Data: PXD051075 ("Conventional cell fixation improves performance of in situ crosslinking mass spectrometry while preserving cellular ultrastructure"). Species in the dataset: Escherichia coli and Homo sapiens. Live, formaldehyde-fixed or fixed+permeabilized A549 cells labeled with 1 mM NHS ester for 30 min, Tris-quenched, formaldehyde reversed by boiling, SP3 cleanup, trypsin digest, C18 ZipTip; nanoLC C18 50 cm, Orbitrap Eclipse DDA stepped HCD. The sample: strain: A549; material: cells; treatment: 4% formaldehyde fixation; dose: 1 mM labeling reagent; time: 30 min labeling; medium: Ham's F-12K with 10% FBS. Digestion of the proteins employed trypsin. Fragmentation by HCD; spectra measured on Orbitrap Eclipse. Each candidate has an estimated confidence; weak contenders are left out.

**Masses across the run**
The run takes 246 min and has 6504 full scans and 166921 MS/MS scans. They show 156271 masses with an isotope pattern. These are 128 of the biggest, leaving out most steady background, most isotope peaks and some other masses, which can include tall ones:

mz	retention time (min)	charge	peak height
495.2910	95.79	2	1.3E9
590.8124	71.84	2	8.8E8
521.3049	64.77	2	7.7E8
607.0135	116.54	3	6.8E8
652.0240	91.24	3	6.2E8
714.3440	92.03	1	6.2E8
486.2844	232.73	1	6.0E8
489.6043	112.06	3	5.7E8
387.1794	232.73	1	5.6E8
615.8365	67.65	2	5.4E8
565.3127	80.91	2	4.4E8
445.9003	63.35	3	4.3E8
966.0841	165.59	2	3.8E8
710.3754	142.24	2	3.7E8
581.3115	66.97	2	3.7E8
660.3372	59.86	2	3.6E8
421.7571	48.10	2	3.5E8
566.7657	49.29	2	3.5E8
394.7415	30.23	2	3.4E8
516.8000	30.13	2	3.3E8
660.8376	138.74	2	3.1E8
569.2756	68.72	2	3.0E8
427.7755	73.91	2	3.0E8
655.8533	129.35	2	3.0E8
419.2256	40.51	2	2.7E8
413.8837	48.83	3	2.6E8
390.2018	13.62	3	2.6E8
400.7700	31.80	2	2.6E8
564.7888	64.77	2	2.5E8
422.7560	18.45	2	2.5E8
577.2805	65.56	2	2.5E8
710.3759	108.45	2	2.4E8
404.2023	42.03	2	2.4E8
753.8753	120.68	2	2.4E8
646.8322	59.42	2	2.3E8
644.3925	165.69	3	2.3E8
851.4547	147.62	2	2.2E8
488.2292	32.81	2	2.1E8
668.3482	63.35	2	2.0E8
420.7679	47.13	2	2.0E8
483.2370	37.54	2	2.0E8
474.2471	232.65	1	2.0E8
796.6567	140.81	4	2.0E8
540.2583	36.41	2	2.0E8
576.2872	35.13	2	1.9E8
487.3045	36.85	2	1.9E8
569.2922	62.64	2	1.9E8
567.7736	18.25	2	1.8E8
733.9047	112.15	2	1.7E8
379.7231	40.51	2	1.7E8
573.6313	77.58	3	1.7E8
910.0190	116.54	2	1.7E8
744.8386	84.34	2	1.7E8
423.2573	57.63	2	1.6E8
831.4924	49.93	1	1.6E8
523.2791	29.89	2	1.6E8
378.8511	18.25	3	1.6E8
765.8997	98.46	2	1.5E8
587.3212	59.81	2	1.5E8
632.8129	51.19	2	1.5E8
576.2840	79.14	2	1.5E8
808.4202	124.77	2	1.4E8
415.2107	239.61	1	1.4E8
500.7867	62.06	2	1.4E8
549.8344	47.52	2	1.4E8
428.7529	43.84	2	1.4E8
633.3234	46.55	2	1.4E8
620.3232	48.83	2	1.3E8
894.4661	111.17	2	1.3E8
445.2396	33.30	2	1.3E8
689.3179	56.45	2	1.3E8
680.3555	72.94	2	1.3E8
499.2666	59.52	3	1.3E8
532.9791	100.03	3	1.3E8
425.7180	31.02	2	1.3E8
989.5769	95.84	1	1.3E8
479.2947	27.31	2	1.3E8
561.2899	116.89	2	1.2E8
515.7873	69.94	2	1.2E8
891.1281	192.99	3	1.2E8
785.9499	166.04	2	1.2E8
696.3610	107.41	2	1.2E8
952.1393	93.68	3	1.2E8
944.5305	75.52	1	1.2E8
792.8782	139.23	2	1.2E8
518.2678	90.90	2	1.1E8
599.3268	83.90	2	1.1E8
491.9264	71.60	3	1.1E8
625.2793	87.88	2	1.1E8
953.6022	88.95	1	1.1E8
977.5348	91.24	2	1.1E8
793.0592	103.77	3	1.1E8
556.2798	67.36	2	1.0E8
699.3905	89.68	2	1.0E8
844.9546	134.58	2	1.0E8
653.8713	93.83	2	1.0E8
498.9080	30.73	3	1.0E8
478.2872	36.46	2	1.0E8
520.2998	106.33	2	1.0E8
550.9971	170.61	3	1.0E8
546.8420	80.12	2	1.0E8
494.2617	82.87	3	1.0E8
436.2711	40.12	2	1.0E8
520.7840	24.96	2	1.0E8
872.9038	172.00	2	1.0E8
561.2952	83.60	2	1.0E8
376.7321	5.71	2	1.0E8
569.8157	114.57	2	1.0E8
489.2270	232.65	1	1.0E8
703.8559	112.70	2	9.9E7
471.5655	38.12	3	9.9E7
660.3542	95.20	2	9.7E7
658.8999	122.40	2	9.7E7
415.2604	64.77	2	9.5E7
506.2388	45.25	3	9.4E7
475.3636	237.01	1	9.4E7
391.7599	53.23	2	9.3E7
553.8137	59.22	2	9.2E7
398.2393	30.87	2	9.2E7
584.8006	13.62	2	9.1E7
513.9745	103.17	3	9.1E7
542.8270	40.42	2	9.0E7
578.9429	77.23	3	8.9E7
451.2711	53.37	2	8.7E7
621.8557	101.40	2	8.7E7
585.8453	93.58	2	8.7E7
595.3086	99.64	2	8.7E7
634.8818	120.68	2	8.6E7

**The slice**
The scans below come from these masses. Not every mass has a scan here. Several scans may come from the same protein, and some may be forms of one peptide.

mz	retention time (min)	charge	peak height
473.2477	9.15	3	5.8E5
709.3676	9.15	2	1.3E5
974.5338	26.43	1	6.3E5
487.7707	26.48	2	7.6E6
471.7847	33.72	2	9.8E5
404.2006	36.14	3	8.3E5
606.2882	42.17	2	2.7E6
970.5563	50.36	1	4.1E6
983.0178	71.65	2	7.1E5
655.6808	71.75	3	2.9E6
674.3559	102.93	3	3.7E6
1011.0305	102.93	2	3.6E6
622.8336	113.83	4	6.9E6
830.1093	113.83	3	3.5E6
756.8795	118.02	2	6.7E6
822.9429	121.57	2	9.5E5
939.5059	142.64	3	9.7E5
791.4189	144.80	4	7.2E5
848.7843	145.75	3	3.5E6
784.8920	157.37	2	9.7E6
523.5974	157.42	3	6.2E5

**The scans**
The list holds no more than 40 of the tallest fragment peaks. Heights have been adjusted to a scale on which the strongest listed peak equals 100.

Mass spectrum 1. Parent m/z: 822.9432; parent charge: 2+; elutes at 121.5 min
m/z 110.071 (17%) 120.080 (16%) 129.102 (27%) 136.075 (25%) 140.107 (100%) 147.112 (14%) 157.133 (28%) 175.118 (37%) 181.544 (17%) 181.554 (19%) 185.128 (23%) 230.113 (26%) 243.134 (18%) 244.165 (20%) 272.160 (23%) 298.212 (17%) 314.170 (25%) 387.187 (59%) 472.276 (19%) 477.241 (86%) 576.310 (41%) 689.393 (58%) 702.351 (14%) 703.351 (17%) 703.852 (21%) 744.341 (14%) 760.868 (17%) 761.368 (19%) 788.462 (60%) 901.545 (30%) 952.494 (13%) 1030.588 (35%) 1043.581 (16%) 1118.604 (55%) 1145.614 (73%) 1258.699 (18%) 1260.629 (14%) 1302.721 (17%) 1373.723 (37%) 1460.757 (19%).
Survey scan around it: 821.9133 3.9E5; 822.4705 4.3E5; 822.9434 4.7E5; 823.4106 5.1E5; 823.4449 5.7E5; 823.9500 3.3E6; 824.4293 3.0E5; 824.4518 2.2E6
Best hit: K[Propionyl]SDIDEIVLVGGSTR (uncertain); or [Propionyl]-KSDIDEIVLVGGSTR (uncertain)
Peak annotations under the best match: {"175.118": "y(1)", "477.241": "y(5)", "576.310": "y(6)", "689.393": "y(7)", "788.462": "y(8)", "901.545": "y(9)", "1030.588": "y(10)", "1145.614": "y(11)", "1258.699": "y(12)", "1373.723": "y(13)", "1460.757": "y(14)", "272.160": "b(2)", "387.187": "b(3)", "744.341": "b(6)", "157.133": "a(1)", "244.165": "a(2)", "243.134": "internal-EI"}

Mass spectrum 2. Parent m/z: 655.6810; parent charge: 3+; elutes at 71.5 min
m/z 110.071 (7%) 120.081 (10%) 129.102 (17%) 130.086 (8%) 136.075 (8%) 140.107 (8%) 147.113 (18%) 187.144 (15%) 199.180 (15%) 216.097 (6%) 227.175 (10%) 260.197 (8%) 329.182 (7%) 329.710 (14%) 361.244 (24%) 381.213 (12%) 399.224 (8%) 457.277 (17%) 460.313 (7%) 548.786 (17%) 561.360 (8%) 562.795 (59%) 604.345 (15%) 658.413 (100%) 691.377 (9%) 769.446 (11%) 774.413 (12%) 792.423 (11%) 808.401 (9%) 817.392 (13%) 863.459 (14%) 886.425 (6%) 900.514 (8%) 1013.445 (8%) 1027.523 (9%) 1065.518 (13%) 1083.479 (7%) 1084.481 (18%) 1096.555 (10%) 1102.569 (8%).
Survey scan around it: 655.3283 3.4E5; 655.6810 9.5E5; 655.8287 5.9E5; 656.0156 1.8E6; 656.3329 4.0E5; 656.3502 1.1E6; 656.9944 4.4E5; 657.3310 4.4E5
Best hit: KSQIFSTASDNQPTVTIK (secure)
Peak annotations: {"147.113": "y(1)", "260.197": "y(2)", "361.244": "y(3)", "460.313": "y(4)", "561.360": "y(5)", "658.413": "y(6)", "329.710": "y(6)^2", "900.514": "y(8)", "1102.569": "y(10)", "457.277": "b(4)", "604.345": "b(5)", "691.377": "b(6)", "792.423": "b(7)", "863.459": "b(8)", "1065.518": "b(10)", "129.102": "y(1)-18", "130.086": "y(1)-17", "769.446": "y(7)-17", "774.413": "b(7)-18", "216.097": "internal-SQ", "329.182": "internal-SQI", "399.224": "internal-PTVT", "120.081": "immonium F"}

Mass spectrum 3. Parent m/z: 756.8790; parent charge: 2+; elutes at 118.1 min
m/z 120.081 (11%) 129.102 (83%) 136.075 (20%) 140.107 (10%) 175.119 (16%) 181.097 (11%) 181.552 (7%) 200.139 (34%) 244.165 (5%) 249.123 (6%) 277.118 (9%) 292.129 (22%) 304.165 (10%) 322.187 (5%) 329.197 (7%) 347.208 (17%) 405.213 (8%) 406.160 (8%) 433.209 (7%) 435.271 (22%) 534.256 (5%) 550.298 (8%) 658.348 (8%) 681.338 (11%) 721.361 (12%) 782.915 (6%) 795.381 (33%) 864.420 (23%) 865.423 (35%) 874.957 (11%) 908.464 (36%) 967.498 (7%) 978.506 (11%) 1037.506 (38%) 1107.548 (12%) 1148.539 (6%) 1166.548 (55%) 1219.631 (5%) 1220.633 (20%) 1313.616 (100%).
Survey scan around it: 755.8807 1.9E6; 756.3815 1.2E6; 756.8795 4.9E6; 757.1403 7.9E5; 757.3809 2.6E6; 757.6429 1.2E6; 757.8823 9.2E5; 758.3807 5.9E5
Best hit: AKFEELNMDLFR (secure)
Peak annotations: {"175.119": "y(1)", "322.187": "y(2)", "435.271": "y(3)", "550.298": "y(4)", "681.338": "y(5)", "795.381": "y(6)", "908.464": "y(7)", "1037.506": "y(8)", "1166.548": "y(9)", "1313.616": "y(10)", "721.361": "y(11)^2", "200.139": "b(2)", "347.208": "b(3)", "1148.539": "y(9)-18", "329.197": "b(3)-18", "249.123": "internal-FE-28", "277.118": "internal-FE", "406.160": "internal-FEE", "120.081": "immonium F"}
Looks chimeric with: YQLEIPENFTTR (2+), giving b(2) 292.129, b(3) 405.213, b(4) 534.256, y(7) 864.420, y(10) 1219.631

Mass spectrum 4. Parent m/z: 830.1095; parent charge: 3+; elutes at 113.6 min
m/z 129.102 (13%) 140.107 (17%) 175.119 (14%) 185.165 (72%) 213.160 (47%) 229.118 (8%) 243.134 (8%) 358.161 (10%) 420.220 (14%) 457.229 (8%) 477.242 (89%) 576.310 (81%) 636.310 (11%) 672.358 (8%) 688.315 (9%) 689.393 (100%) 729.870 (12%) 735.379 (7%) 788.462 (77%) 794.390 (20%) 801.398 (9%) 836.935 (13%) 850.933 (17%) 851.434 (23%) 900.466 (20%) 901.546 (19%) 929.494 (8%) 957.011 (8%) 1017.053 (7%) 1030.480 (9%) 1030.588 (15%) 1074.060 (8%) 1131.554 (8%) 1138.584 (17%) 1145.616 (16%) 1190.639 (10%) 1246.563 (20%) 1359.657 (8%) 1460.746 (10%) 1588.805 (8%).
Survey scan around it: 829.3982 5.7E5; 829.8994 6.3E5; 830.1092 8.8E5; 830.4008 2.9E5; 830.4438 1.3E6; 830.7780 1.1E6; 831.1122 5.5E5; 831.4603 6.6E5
Best hit: VLEDSDLKKSDIDEIVLVGGSTR (secure)
Peak annotations: {"175.119": "y(1)", "420.220": "y(4)", "477.242": "y(5)", "576.310": "y(6)", "689.393": "y(7)", "788.462": "y(8)", "901.546": "y(9)", "1030.588": "y(10)", "1145.616": "y(11)", "1460.746": "y(14)", "1074.060": "y(20)^2", "1138.584": "y(21)^2", "213.160": "b(2)", "457.229": "b(4)", "900.466": "b(8)", "672.358": "b(12)^2", "729.870": "b(13)^2", "794.390": "b(14)^2", "850.933": "b(15)^2", "957.011": "b(17)^2", "185.165": "a(2)", "229.118": "internal-DL", "243.134": "internal-LE", "358.161": "internal-LED", "851.434": "b(15)^2+i"}

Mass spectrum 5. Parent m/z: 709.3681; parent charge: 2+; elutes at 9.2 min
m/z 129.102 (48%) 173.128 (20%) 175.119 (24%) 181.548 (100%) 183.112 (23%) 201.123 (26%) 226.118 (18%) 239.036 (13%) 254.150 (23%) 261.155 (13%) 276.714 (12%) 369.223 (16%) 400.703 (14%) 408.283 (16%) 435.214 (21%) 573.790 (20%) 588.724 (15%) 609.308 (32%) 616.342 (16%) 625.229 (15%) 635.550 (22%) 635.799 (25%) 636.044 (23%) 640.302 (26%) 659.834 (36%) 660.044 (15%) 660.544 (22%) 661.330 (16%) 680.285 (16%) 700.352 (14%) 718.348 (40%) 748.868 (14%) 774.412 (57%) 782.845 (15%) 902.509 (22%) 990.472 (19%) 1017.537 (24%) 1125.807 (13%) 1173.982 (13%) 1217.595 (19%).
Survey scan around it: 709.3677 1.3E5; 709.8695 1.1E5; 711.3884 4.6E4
Best hit: VTAEDKGTGNK[Propionyl]NK (probable)
Peak annotations: {"261.155": "y(2)", "616.342": "y(5)", "774.412": "y(7)", "902.509": "y(8)", "1017.537": "y(9)", "573.790": "y(10)^2", "1217.595": "y(11)", "609.308": "y(11)^2", "659.834": "y(12)^2", "201.123": "b(2)", "129.102": "y(1)-18", "183.112": "b(2)-18", "254.150": "b(3)-18", "173.128": "a(2)", "700.352": "precursor-18^2"}

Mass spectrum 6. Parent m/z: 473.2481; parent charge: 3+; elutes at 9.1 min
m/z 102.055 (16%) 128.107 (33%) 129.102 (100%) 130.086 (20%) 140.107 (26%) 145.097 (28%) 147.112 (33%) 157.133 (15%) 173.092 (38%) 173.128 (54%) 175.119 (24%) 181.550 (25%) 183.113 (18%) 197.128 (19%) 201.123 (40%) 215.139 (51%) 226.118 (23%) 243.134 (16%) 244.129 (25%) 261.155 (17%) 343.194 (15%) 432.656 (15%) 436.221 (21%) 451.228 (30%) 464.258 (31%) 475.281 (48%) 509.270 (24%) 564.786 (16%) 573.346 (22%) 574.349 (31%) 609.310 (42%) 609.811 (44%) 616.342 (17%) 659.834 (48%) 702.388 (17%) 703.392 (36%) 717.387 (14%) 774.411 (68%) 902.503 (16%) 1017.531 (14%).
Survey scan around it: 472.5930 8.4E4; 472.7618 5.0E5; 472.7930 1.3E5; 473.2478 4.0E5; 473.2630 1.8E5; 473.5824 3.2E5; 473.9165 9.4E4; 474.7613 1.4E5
Same neutral mass as scan 5, at another charge and at about the same time. The peaks in common include scan 5's b(2), y(2), y(5), y(7), y(8), y(9), y(11)^2 and y(12)^2.
Best hit: VTAEDKGTGNK[Propionyl]NK (favoured)
Peak annotations: {"147.112": "y(1)", "261.155": "y(2)", "616.342": "y(5)", "717.387": "y(6)", "774.411": "y(7)", "902.503": "y(8)", "1017.531": "y(9)", "509.270": "y(9)^2", "609.310": "y(11)^2", "659.834": "y(12)^2", "201.123": "b(2)", "129.102": "y(1)-18", "130.086": "y(1)-17", "244.129": "y(2)-17", "564.786": "y(10)-18^2", "183.113": "b(2)-18", "173.128": "a(2)", "102.055": "immonium E", "609.811": "y(11)^2+i"}

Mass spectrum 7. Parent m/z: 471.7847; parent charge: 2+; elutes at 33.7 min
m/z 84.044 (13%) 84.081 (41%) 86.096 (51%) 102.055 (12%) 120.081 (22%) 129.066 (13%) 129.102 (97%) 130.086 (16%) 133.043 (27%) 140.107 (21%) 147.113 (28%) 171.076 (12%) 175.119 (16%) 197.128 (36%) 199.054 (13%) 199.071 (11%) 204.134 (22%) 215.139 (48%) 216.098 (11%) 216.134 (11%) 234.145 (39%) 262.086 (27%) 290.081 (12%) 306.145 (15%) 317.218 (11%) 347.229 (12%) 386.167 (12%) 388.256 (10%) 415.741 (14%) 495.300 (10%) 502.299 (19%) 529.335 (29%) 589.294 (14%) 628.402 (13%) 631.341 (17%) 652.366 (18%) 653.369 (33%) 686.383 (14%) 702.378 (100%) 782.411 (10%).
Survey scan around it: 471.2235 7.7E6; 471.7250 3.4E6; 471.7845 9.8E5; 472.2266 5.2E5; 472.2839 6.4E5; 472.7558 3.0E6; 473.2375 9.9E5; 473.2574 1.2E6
Best hit: NTVVPTK[Propionyl]K (uncertain)
Peak annotations: {"147.113": "y(1)", "529.335": "y(4)", "628.402": "y(5)", "216.098": "b(2)", "129.102": "y(1)-18", "130.086": "y(1)-17", "199.071": "b(2)-17", "84.081": "immonium K-17"}

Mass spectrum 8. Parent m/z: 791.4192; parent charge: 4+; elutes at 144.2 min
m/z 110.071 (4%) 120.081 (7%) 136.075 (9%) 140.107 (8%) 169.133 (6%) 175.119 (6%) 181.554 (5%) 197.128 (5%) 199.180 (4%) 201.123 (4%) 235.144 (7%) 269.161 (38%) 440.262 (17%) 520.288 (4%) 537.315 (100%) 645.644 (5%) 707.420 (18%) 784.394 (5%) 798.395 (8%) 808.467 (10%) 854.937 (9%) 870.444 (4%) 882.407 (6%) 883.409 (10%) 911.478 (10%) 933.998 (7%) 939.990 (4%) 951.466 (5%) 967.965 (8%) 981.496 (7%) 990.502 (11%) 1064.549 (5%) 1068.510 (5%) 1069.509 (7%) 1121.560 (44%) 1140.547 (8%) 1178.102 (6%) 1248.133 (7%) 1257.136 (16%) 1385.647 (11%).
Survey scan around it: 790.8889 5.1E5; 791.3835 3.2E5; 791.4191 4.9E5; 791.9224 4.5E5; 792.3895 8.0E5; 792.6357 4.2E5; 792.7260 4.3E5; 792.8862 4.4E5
Best hit: VYEGERPLTK[Propionyl]DNHLLGTFDLTGIPPAPR (outside chance)
Peak annotations: {"175.119": "y(1)", "440.262": "y(4)", "537.315": "y(5)", "269.161": "y(5)^2", "707.420": "y(7)", "808.467": "y(8)", "798.395": "b(13)^2", "854.937": "b(14)^2", "911.478": "b(15)^2", "939.990": "b(16)^2", "1121.560": "b(19)^2", "1178.102": "b(20)^2", "1257.136": "b(22)^2", "520.288": "y(5)-17", "1248.133": "b(22)-18^2", "235.144": "a(2)", "110.071": "immonium H", "120.081": "immonium F", "136.075": "immonium Y"}

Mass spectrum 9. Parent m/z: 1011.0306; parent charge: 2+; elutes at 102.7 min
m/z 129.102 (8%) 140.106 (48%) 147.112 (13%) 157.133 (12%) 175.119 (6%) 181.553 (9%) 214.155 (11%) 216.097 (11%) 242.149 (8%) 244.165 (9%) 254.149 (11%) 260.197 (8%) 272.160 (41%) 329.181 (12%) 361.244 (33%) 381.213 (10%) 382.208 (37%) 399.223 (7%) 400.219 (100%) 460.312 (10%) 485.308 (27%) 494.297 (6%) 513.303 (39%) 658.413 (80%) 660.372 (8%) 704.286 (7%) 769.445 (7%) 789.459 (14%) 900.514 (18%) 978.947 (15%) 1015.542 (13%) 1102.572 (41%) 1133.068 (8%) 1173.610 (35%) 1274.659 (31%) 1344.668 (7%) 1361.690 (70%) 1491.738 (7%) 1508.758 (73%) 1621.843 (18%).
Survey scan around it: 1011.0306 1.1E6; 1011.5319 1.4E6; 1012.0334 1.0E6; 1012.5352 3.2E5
Relative to scan 2, the neutral mass is about 56.03 Da heavier. The peaks in common include scan 2's y(1), y(2), y(3), y(4), y(6), y(8) and y(10). Shifted by that mass: that scan's b(4) to 513.303, b(5) to 660.372.
Best hit: K[Propionyl]SQIFSTASDNQPTVTIK (probable)
Peak annotations: {"147.112": "y(1)", "260.197": "y(2)", "361.244": "y(3)", "460.312": "y(4)", "658.413": "y(6)", "900.514": "y(8)", "1015.542": "y(9)", "1102.572": "y(10)", "1173.610": "y(11)", "1274.659": "y(12)", "1361.690": "y(13)", "1508.758": "y(14)", "1621.843": "y(15)", "272.160": "b(2)", "400.219": "b(3)", "513.303": "b(4)", "660.372": "b(5)", "129.102": "y(1)-18", "769.445": "y(7)-17", "1344.668": "y(13)-17", "1491.738": "y(14)-17", "254.149": "b(2)-18", "382.208": "b(3)-18", "157.133": "a(1)", "244.165": "a(2)", "485.308": "a(4)", "214.155": "internal-QI-28", "216.097": "internal-SQ", "242.149": "internal-QI", "329.181": "internal-SQI", "399.223": "internal-PTVT"}

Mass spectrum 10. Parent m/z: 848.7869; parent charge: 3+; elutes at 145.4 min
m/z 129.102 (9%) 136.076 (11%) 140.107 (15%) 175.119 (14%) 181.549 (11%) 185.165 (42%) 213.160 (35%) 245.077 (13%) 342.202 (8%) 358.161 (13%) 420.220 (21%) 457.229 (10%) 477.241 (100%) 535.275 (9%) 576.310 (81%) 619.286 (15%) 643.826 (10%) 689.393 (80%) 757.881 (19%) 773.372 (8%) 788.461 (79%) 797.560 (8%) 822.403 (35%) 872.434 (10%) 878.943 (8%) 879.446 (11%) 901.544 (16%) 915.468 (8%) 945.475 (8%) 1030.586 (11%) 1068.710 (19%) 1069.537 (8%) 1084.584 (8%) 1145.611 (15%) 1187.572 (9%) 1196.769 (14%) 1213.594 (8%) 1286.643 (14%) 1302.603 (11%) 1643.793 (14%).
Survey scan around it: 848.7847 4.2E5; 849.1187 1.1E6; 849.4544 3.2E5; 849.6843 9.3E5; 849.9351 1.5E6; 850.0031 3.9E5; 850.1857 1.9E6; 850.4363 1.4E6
Against scan 4, this peptide measures about 56.03 Da heavier. Shared peaks include that scan's y(4), y(5), y(6), y(7), y(8), y(9), y(10) and y(11). Shifted by that mass, divided by the ion's charge: that scan's b(13)^2 to 757.881, b(14)^2 to 822.403, b(15)^2 to 878.943.
Best hit: VLEDSDLKK[Propionyl]SDIDEIVLVGGSTR (uncertain); or VLEDSDLK[Propionyl]KSDIDEIVLVGGSTR (outside chance)
Peak annotations under the best match: {"175.119": "y(1)", "420.220": "y(4)", "477.241": "y(5)", "576.310": "y(6)", "689.393": "y(7)", "788.461": "y(8)", "901.544": "y(9)", "1030.586": "y(10)", "1145.611": "y(11)", "213.160": "b(2)", "342.202": "b(3)", "457.229": "b(4)", "1084.584": "b(9)", "1286.643": "b(11)", "643.826": "b(11)^2", "757.881": "b(13)^2", "1643.793": "b(14)", "822.403": "b(14)^2", "878.943": "b(15)^2", "185.165": "a(2)", "245.077": "internal-ED", "358.161": "internal-LED", "879.446": "b(15)^2+i"}

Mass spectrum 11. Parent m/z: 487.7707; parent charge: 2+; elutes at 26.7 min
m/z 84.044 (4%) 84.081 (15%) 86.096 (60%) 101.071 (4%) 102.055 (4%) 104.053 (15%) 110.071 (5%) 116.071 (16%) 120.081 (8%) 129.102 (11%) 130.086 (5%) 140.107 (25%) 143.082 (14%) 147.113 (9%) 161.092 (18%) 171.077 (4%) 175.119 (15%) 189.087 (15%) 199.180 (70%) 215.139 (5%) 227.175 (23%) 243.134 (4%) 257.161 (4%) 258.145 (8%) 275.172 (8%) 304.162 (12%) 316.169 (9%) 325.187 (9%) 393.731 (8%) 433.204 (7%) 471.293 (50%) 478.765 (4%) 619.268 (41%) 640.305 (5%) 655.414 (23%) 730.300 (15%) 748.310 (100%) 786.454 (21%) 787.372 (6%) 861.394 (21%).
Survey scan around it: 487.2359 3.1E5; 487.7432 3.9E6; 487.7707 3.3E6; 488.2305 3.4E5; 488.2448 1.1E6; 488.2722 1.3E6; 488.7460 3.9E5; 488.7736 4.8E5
Best hit: STMK[Propionyl]PVQK (probable)
Peak annotations: {"147.113": "y(1)", "275.172": "y(2)", "471.293": "y(4)", "655.414": "y(5)", "786.454": "y(6)", "393.731": "y(6)^2", "189.087": "b(2)", "129.102": "y(1)-18", "130.086": "y(1)-17", "257.161": "y(2)-18", "258.145": "y(2)-17", "171.077": "b(2)-18", "161.092": "a(2)", "478.765": "precursor-18^2", "325.187": "internal-PVQ", "84.044": "immonium Q-17", "84.081": "immonium K-17", "101.071": "immonium Q", "104.053": "immonium M"}

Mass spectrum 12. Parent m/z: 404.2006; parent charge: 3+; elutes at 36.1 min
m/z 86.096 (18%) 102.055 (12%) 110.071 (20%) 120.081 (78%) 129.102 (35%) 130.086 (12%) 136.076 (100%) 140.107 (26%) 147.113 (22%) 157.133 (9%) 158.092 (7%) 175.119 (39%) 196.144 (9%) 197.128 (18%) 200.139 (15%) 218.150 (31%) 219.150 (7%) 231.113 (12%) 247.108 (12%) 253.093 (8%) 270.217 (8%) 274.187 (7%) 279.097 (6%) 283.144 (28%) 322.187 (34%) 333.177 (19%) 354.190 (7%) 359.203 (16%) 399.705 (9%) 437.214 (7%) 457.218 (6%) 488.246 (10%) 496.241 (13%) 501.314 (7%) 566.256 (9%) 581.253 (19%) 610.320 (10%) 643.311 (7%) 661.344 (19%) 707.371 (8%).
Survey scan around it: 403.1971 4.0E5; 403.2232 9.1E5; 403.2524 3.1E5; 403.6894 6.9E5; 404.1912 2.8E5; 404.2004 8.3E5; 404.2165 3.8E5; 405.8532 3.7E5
Best hit: EFFNGKEPSR (probable)
Peak annotations: {"175.119": "y(1)", "359.203": "y(3)", "488.246": "y(4)", "158.092": "y(1)-17", "102.055": "a(1)", "120.081": "immonium F"}

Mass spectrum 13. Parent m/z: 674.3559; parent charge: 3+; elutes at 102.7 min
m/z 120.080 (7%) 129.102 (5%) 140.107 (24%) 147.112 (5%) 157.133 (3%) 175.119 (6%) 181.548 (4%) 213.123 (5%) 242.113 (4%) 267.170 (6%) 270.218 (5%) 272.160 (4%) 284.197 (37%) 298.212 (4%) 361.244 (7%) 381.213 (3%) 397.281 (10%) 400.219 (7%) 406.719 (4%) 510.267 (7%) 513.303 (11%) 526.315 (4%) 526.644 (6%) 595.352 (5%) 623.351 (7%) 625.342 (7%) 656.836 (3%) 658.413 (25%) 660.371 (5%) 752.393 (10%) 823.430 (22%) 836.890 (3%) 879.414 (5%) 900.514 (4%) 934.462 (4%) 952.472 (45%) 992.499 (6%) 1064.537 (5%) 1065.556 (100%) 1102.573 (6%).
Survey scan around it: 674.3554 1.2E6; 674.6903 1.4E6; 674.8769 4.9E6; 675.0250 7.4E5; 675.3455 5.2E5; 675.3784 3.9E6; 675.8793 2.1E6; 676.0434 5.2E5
The same neutral mass as scan 9, at another charge and at about the same time. Shared peaks include that scan's b(3), b(4), b(5), y(1), y(3), y(6), y(8) and y(10).
Best hit: K[Propionyl]SQIFSTASDNQPTVTIK (probable)
Peak annotations: {"147.112": "y(1)", "361.244": "y(3)", "658.413": "y(6)", "900.514": "y(8)", "1102.573": "y(10)", "272.160": "b(2)", "400.219": "b(3)", "513.303": "b(4)", "660.371": "b(5)", "129.102": "y(1)-18", "157.133": "a(1)", "120.080": "immonium F"}

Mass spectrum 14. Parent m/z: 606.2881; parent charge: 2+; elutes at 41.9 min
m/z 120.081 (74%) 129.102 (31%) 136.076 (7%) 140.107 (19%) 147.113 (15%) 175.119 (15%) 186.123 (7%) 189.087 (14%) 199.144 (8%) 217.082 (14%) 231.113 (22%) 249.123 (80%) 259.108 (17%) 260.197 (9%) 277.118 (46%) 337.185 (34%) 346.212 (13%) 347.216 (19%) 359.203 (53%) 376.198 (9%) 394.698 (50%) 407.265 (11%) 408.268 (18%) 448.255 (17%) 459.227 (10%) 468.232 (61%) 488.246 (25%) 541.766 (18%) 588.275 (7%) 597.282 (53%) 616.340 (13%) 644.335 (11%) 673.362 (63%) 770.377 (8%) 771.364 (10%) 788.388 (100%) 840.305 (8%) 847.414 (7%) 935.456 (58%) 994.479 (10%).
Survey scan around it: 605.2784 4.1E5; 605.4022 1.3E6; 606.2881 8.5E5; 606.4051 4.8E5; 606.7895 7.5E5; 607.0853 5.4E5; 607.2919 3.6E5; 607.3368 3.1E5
Relative to scan 12, the neutral mass is about 0.98 Da heavier. The peaks in common include scan 12's y(1), y(3) and y(4).
Best hit: EFFN[Deamidated]GKEPSR (secure)
Peak annotations: {"175.119": "y(1)", "359.203": "y(3)", "488.246": "y(4)", "616.340": "y(5)", "673.362": "y(6)", "337.185": "y(6)^2", "788.388": "y(7)", "394.698": "y(7)^2", "935.456": "y(8)", "468.232": "y(8)^2", "541.766": "y(9)^2", "277.118": "b(2)", "770.377": "y(7)-18", "771.364": "y(7)-17", "459.227": "y(8)-18^2", "259.108": "b(2)-18", "249.123": "a(2)", "597.282": "precursor-18^2", "186.123": "internal-GK", "120.081": "immonium F"}

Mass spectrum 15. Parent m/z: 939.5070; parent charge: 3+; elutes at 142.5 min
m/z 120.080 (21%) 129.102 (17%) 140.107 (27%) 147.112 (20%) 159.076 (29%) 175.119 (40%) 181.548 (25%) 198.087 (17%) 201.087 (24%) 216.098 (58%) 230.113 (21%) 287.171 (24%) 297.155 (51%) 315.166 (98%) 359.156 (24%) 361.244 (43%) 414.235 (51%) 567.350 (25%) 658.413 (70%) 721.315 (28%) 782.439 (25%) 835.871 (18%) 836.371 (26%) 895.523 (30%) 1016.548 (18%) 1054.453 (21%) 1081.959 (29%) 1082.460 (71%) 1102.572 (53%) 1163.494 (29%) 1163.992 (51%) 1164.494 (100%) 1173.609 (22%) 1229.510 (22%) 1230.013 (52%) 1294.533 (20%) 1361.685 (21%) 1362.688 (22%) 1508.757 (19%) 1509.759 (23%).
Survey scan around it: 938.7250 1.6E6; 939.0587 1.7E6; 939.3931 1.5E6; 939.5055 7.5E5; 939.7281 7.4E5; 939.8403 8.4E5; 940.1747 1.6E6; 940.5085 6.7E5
Best hit: NTVVPTK[Propionyl]K[Propionyl]SQIFSTASDNQPTVTIK (uncertain)
Peak annotations: {"147.112": "y(1)", "361.244": "y(3)", "658.413": "y(6)", "1102.572": "y(10)", "1173.609": "y(11)", "1361.685": "y(13)", "1508.757": "y(14)", "216.098": "b(2)", "315.166": "b(3)", "414.235": "b(4)", "129.102": "y(1)-18", "198.087": "b(2)-18", "297.155": "b(3)-18", "287.171": "a(3)", "159.076": "internal-AS", "567.350": "internal-PTK[Propionyl]K[Propionyl]", "782.439": "internal-PTK[Propionyl]K[Propionyl]SQ", "120.080": "immonium F", "1362.688": "y(13)+i", "1509.759": "y(14)+i"}

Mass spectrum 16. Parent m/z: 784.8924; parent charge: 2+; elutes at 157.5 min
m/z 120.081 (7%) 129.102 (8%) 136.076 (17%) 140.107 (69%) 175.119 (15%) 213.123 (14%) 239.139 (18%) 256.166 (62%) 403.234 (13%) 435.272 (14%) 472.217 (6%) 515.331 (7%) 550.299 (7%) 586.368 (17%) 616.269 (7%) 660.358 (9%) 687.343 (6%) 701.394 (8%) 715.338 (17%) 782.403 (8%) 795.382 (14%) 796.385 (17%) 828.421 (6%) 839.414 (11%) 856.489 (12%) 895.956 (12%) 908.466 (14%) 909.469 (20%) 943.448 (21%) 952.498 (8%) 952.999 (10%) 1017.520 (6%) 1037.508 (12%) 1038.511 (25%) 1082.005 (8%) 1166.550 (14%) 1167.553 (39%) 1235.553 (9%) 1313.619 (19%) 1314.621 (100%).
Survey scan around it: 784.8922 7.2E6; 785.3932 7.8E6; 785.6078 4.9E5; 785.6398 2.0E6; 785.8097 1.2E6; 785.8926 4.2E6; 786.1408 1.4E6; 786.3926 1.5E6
Relative to scan 3, this peptide measures about 56.03 Da heavier. The peaks in common include scan 3's y(1), y(3), y(4), y(6), y(7), y(8), y(9) and y(10). Moved by the same mass: that scan's b(2) to 256.166, b(3) to 403.234.
Best hit: AK[Propionyl]FEELNMDLFR (probable)
Peak annotations: {"175.119": "y(1)", "435.272": "y(3)", "550.299": "y(4)", "795.382": "y(6)", "908.466": "y(7)", "1037.508": "y(8)", "1166.550": "y(9)", "1313.619": "y(10)", "256.166": "b(2)", "403.234": "b(3)", "239.139": "b(2)-17", "120.081": "immonium F"}

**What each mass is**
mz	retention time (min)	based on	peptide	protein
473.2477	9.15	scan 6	VTAEDKGTGNK[Propionyl]NK (uncertain)	HSPA5, if the peptide is right
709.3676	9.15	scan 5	VTAEDKGTGNK[Propionyl]NK	HSPA5
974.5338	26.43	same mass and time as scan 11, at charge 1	STMK[Propionyl]PVQK	HSPA5
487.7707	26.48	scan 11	STMK[Propionyl]PVQK	HSPA5
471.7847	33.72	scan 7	NTVVPTK[Propionyl]K (only a guess)	HSPA5, if the peptide is right
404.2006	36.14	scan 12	EFFNGKEPSR	HSPA5
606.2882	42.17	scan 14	EFFN[Deamidated]GKEPSR	HSPA5
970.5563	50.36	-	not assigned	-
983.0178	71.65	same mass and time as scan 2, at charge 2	KSQIFSTASDNQPTVTIK	HSPA5
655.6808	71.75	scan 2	KSQIFSTASDNQPTVTIK	HSPA5
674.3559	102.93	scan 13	K[Propionyl]SQIFSTASDNQPTVTIK	HSPA5
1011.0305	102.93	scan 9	K[Propionyl]SQIFSTASDNQPTVTIK	HSPA5
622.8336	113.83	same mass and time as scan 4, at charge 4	VLEDSDLKKSDIDEIVLVGGSTR	HSPA5
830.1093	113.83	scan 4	VLEDSDLKKSDIDEIVLVGGSTR	HSPA5
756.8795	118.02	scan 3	AKFEELNMDLFR	HSPA5
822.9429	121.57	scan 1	K[Propionyl]SDIDEIVLVGGSTR (site uncertain)	HSPA5
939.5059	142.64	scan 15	NTVVPTK[Propionyl]K[Propionyl]SQIFSTASDNQPTVTIK (only a guess)	HSPA5, if the peptide is right
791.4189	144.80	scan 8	VYEGERPLTK[Propionyl]DNHLLGTFDLTGIPPAPR (only a guess)	HSPA5, if the peptide is right
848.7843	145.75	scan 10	VLEDSDLKK[Propionyl]SDIDEIVLVGGSTR (uncertain)	HSPA5, if the peptide is right
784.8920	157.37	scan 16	AK[Propionyl]FEELNMDLFR	HSPA5
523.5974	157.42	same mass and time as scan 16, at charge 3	AK[Propionyl]FEELNMDLFR	HSPA5

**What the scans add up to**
- Scans 1, 2, 3, 4, 5, 9, 11, 12, 13, 14 and 16: 7 peptides of Endoplasmic reticulum chaperone BiP (HSPA5, P11021). These scans cover residues 325-367, 377-386, 447-464 and 511-523 of its 654 residues. Scans 6, 7, 8, 10 and 15 may belong here too.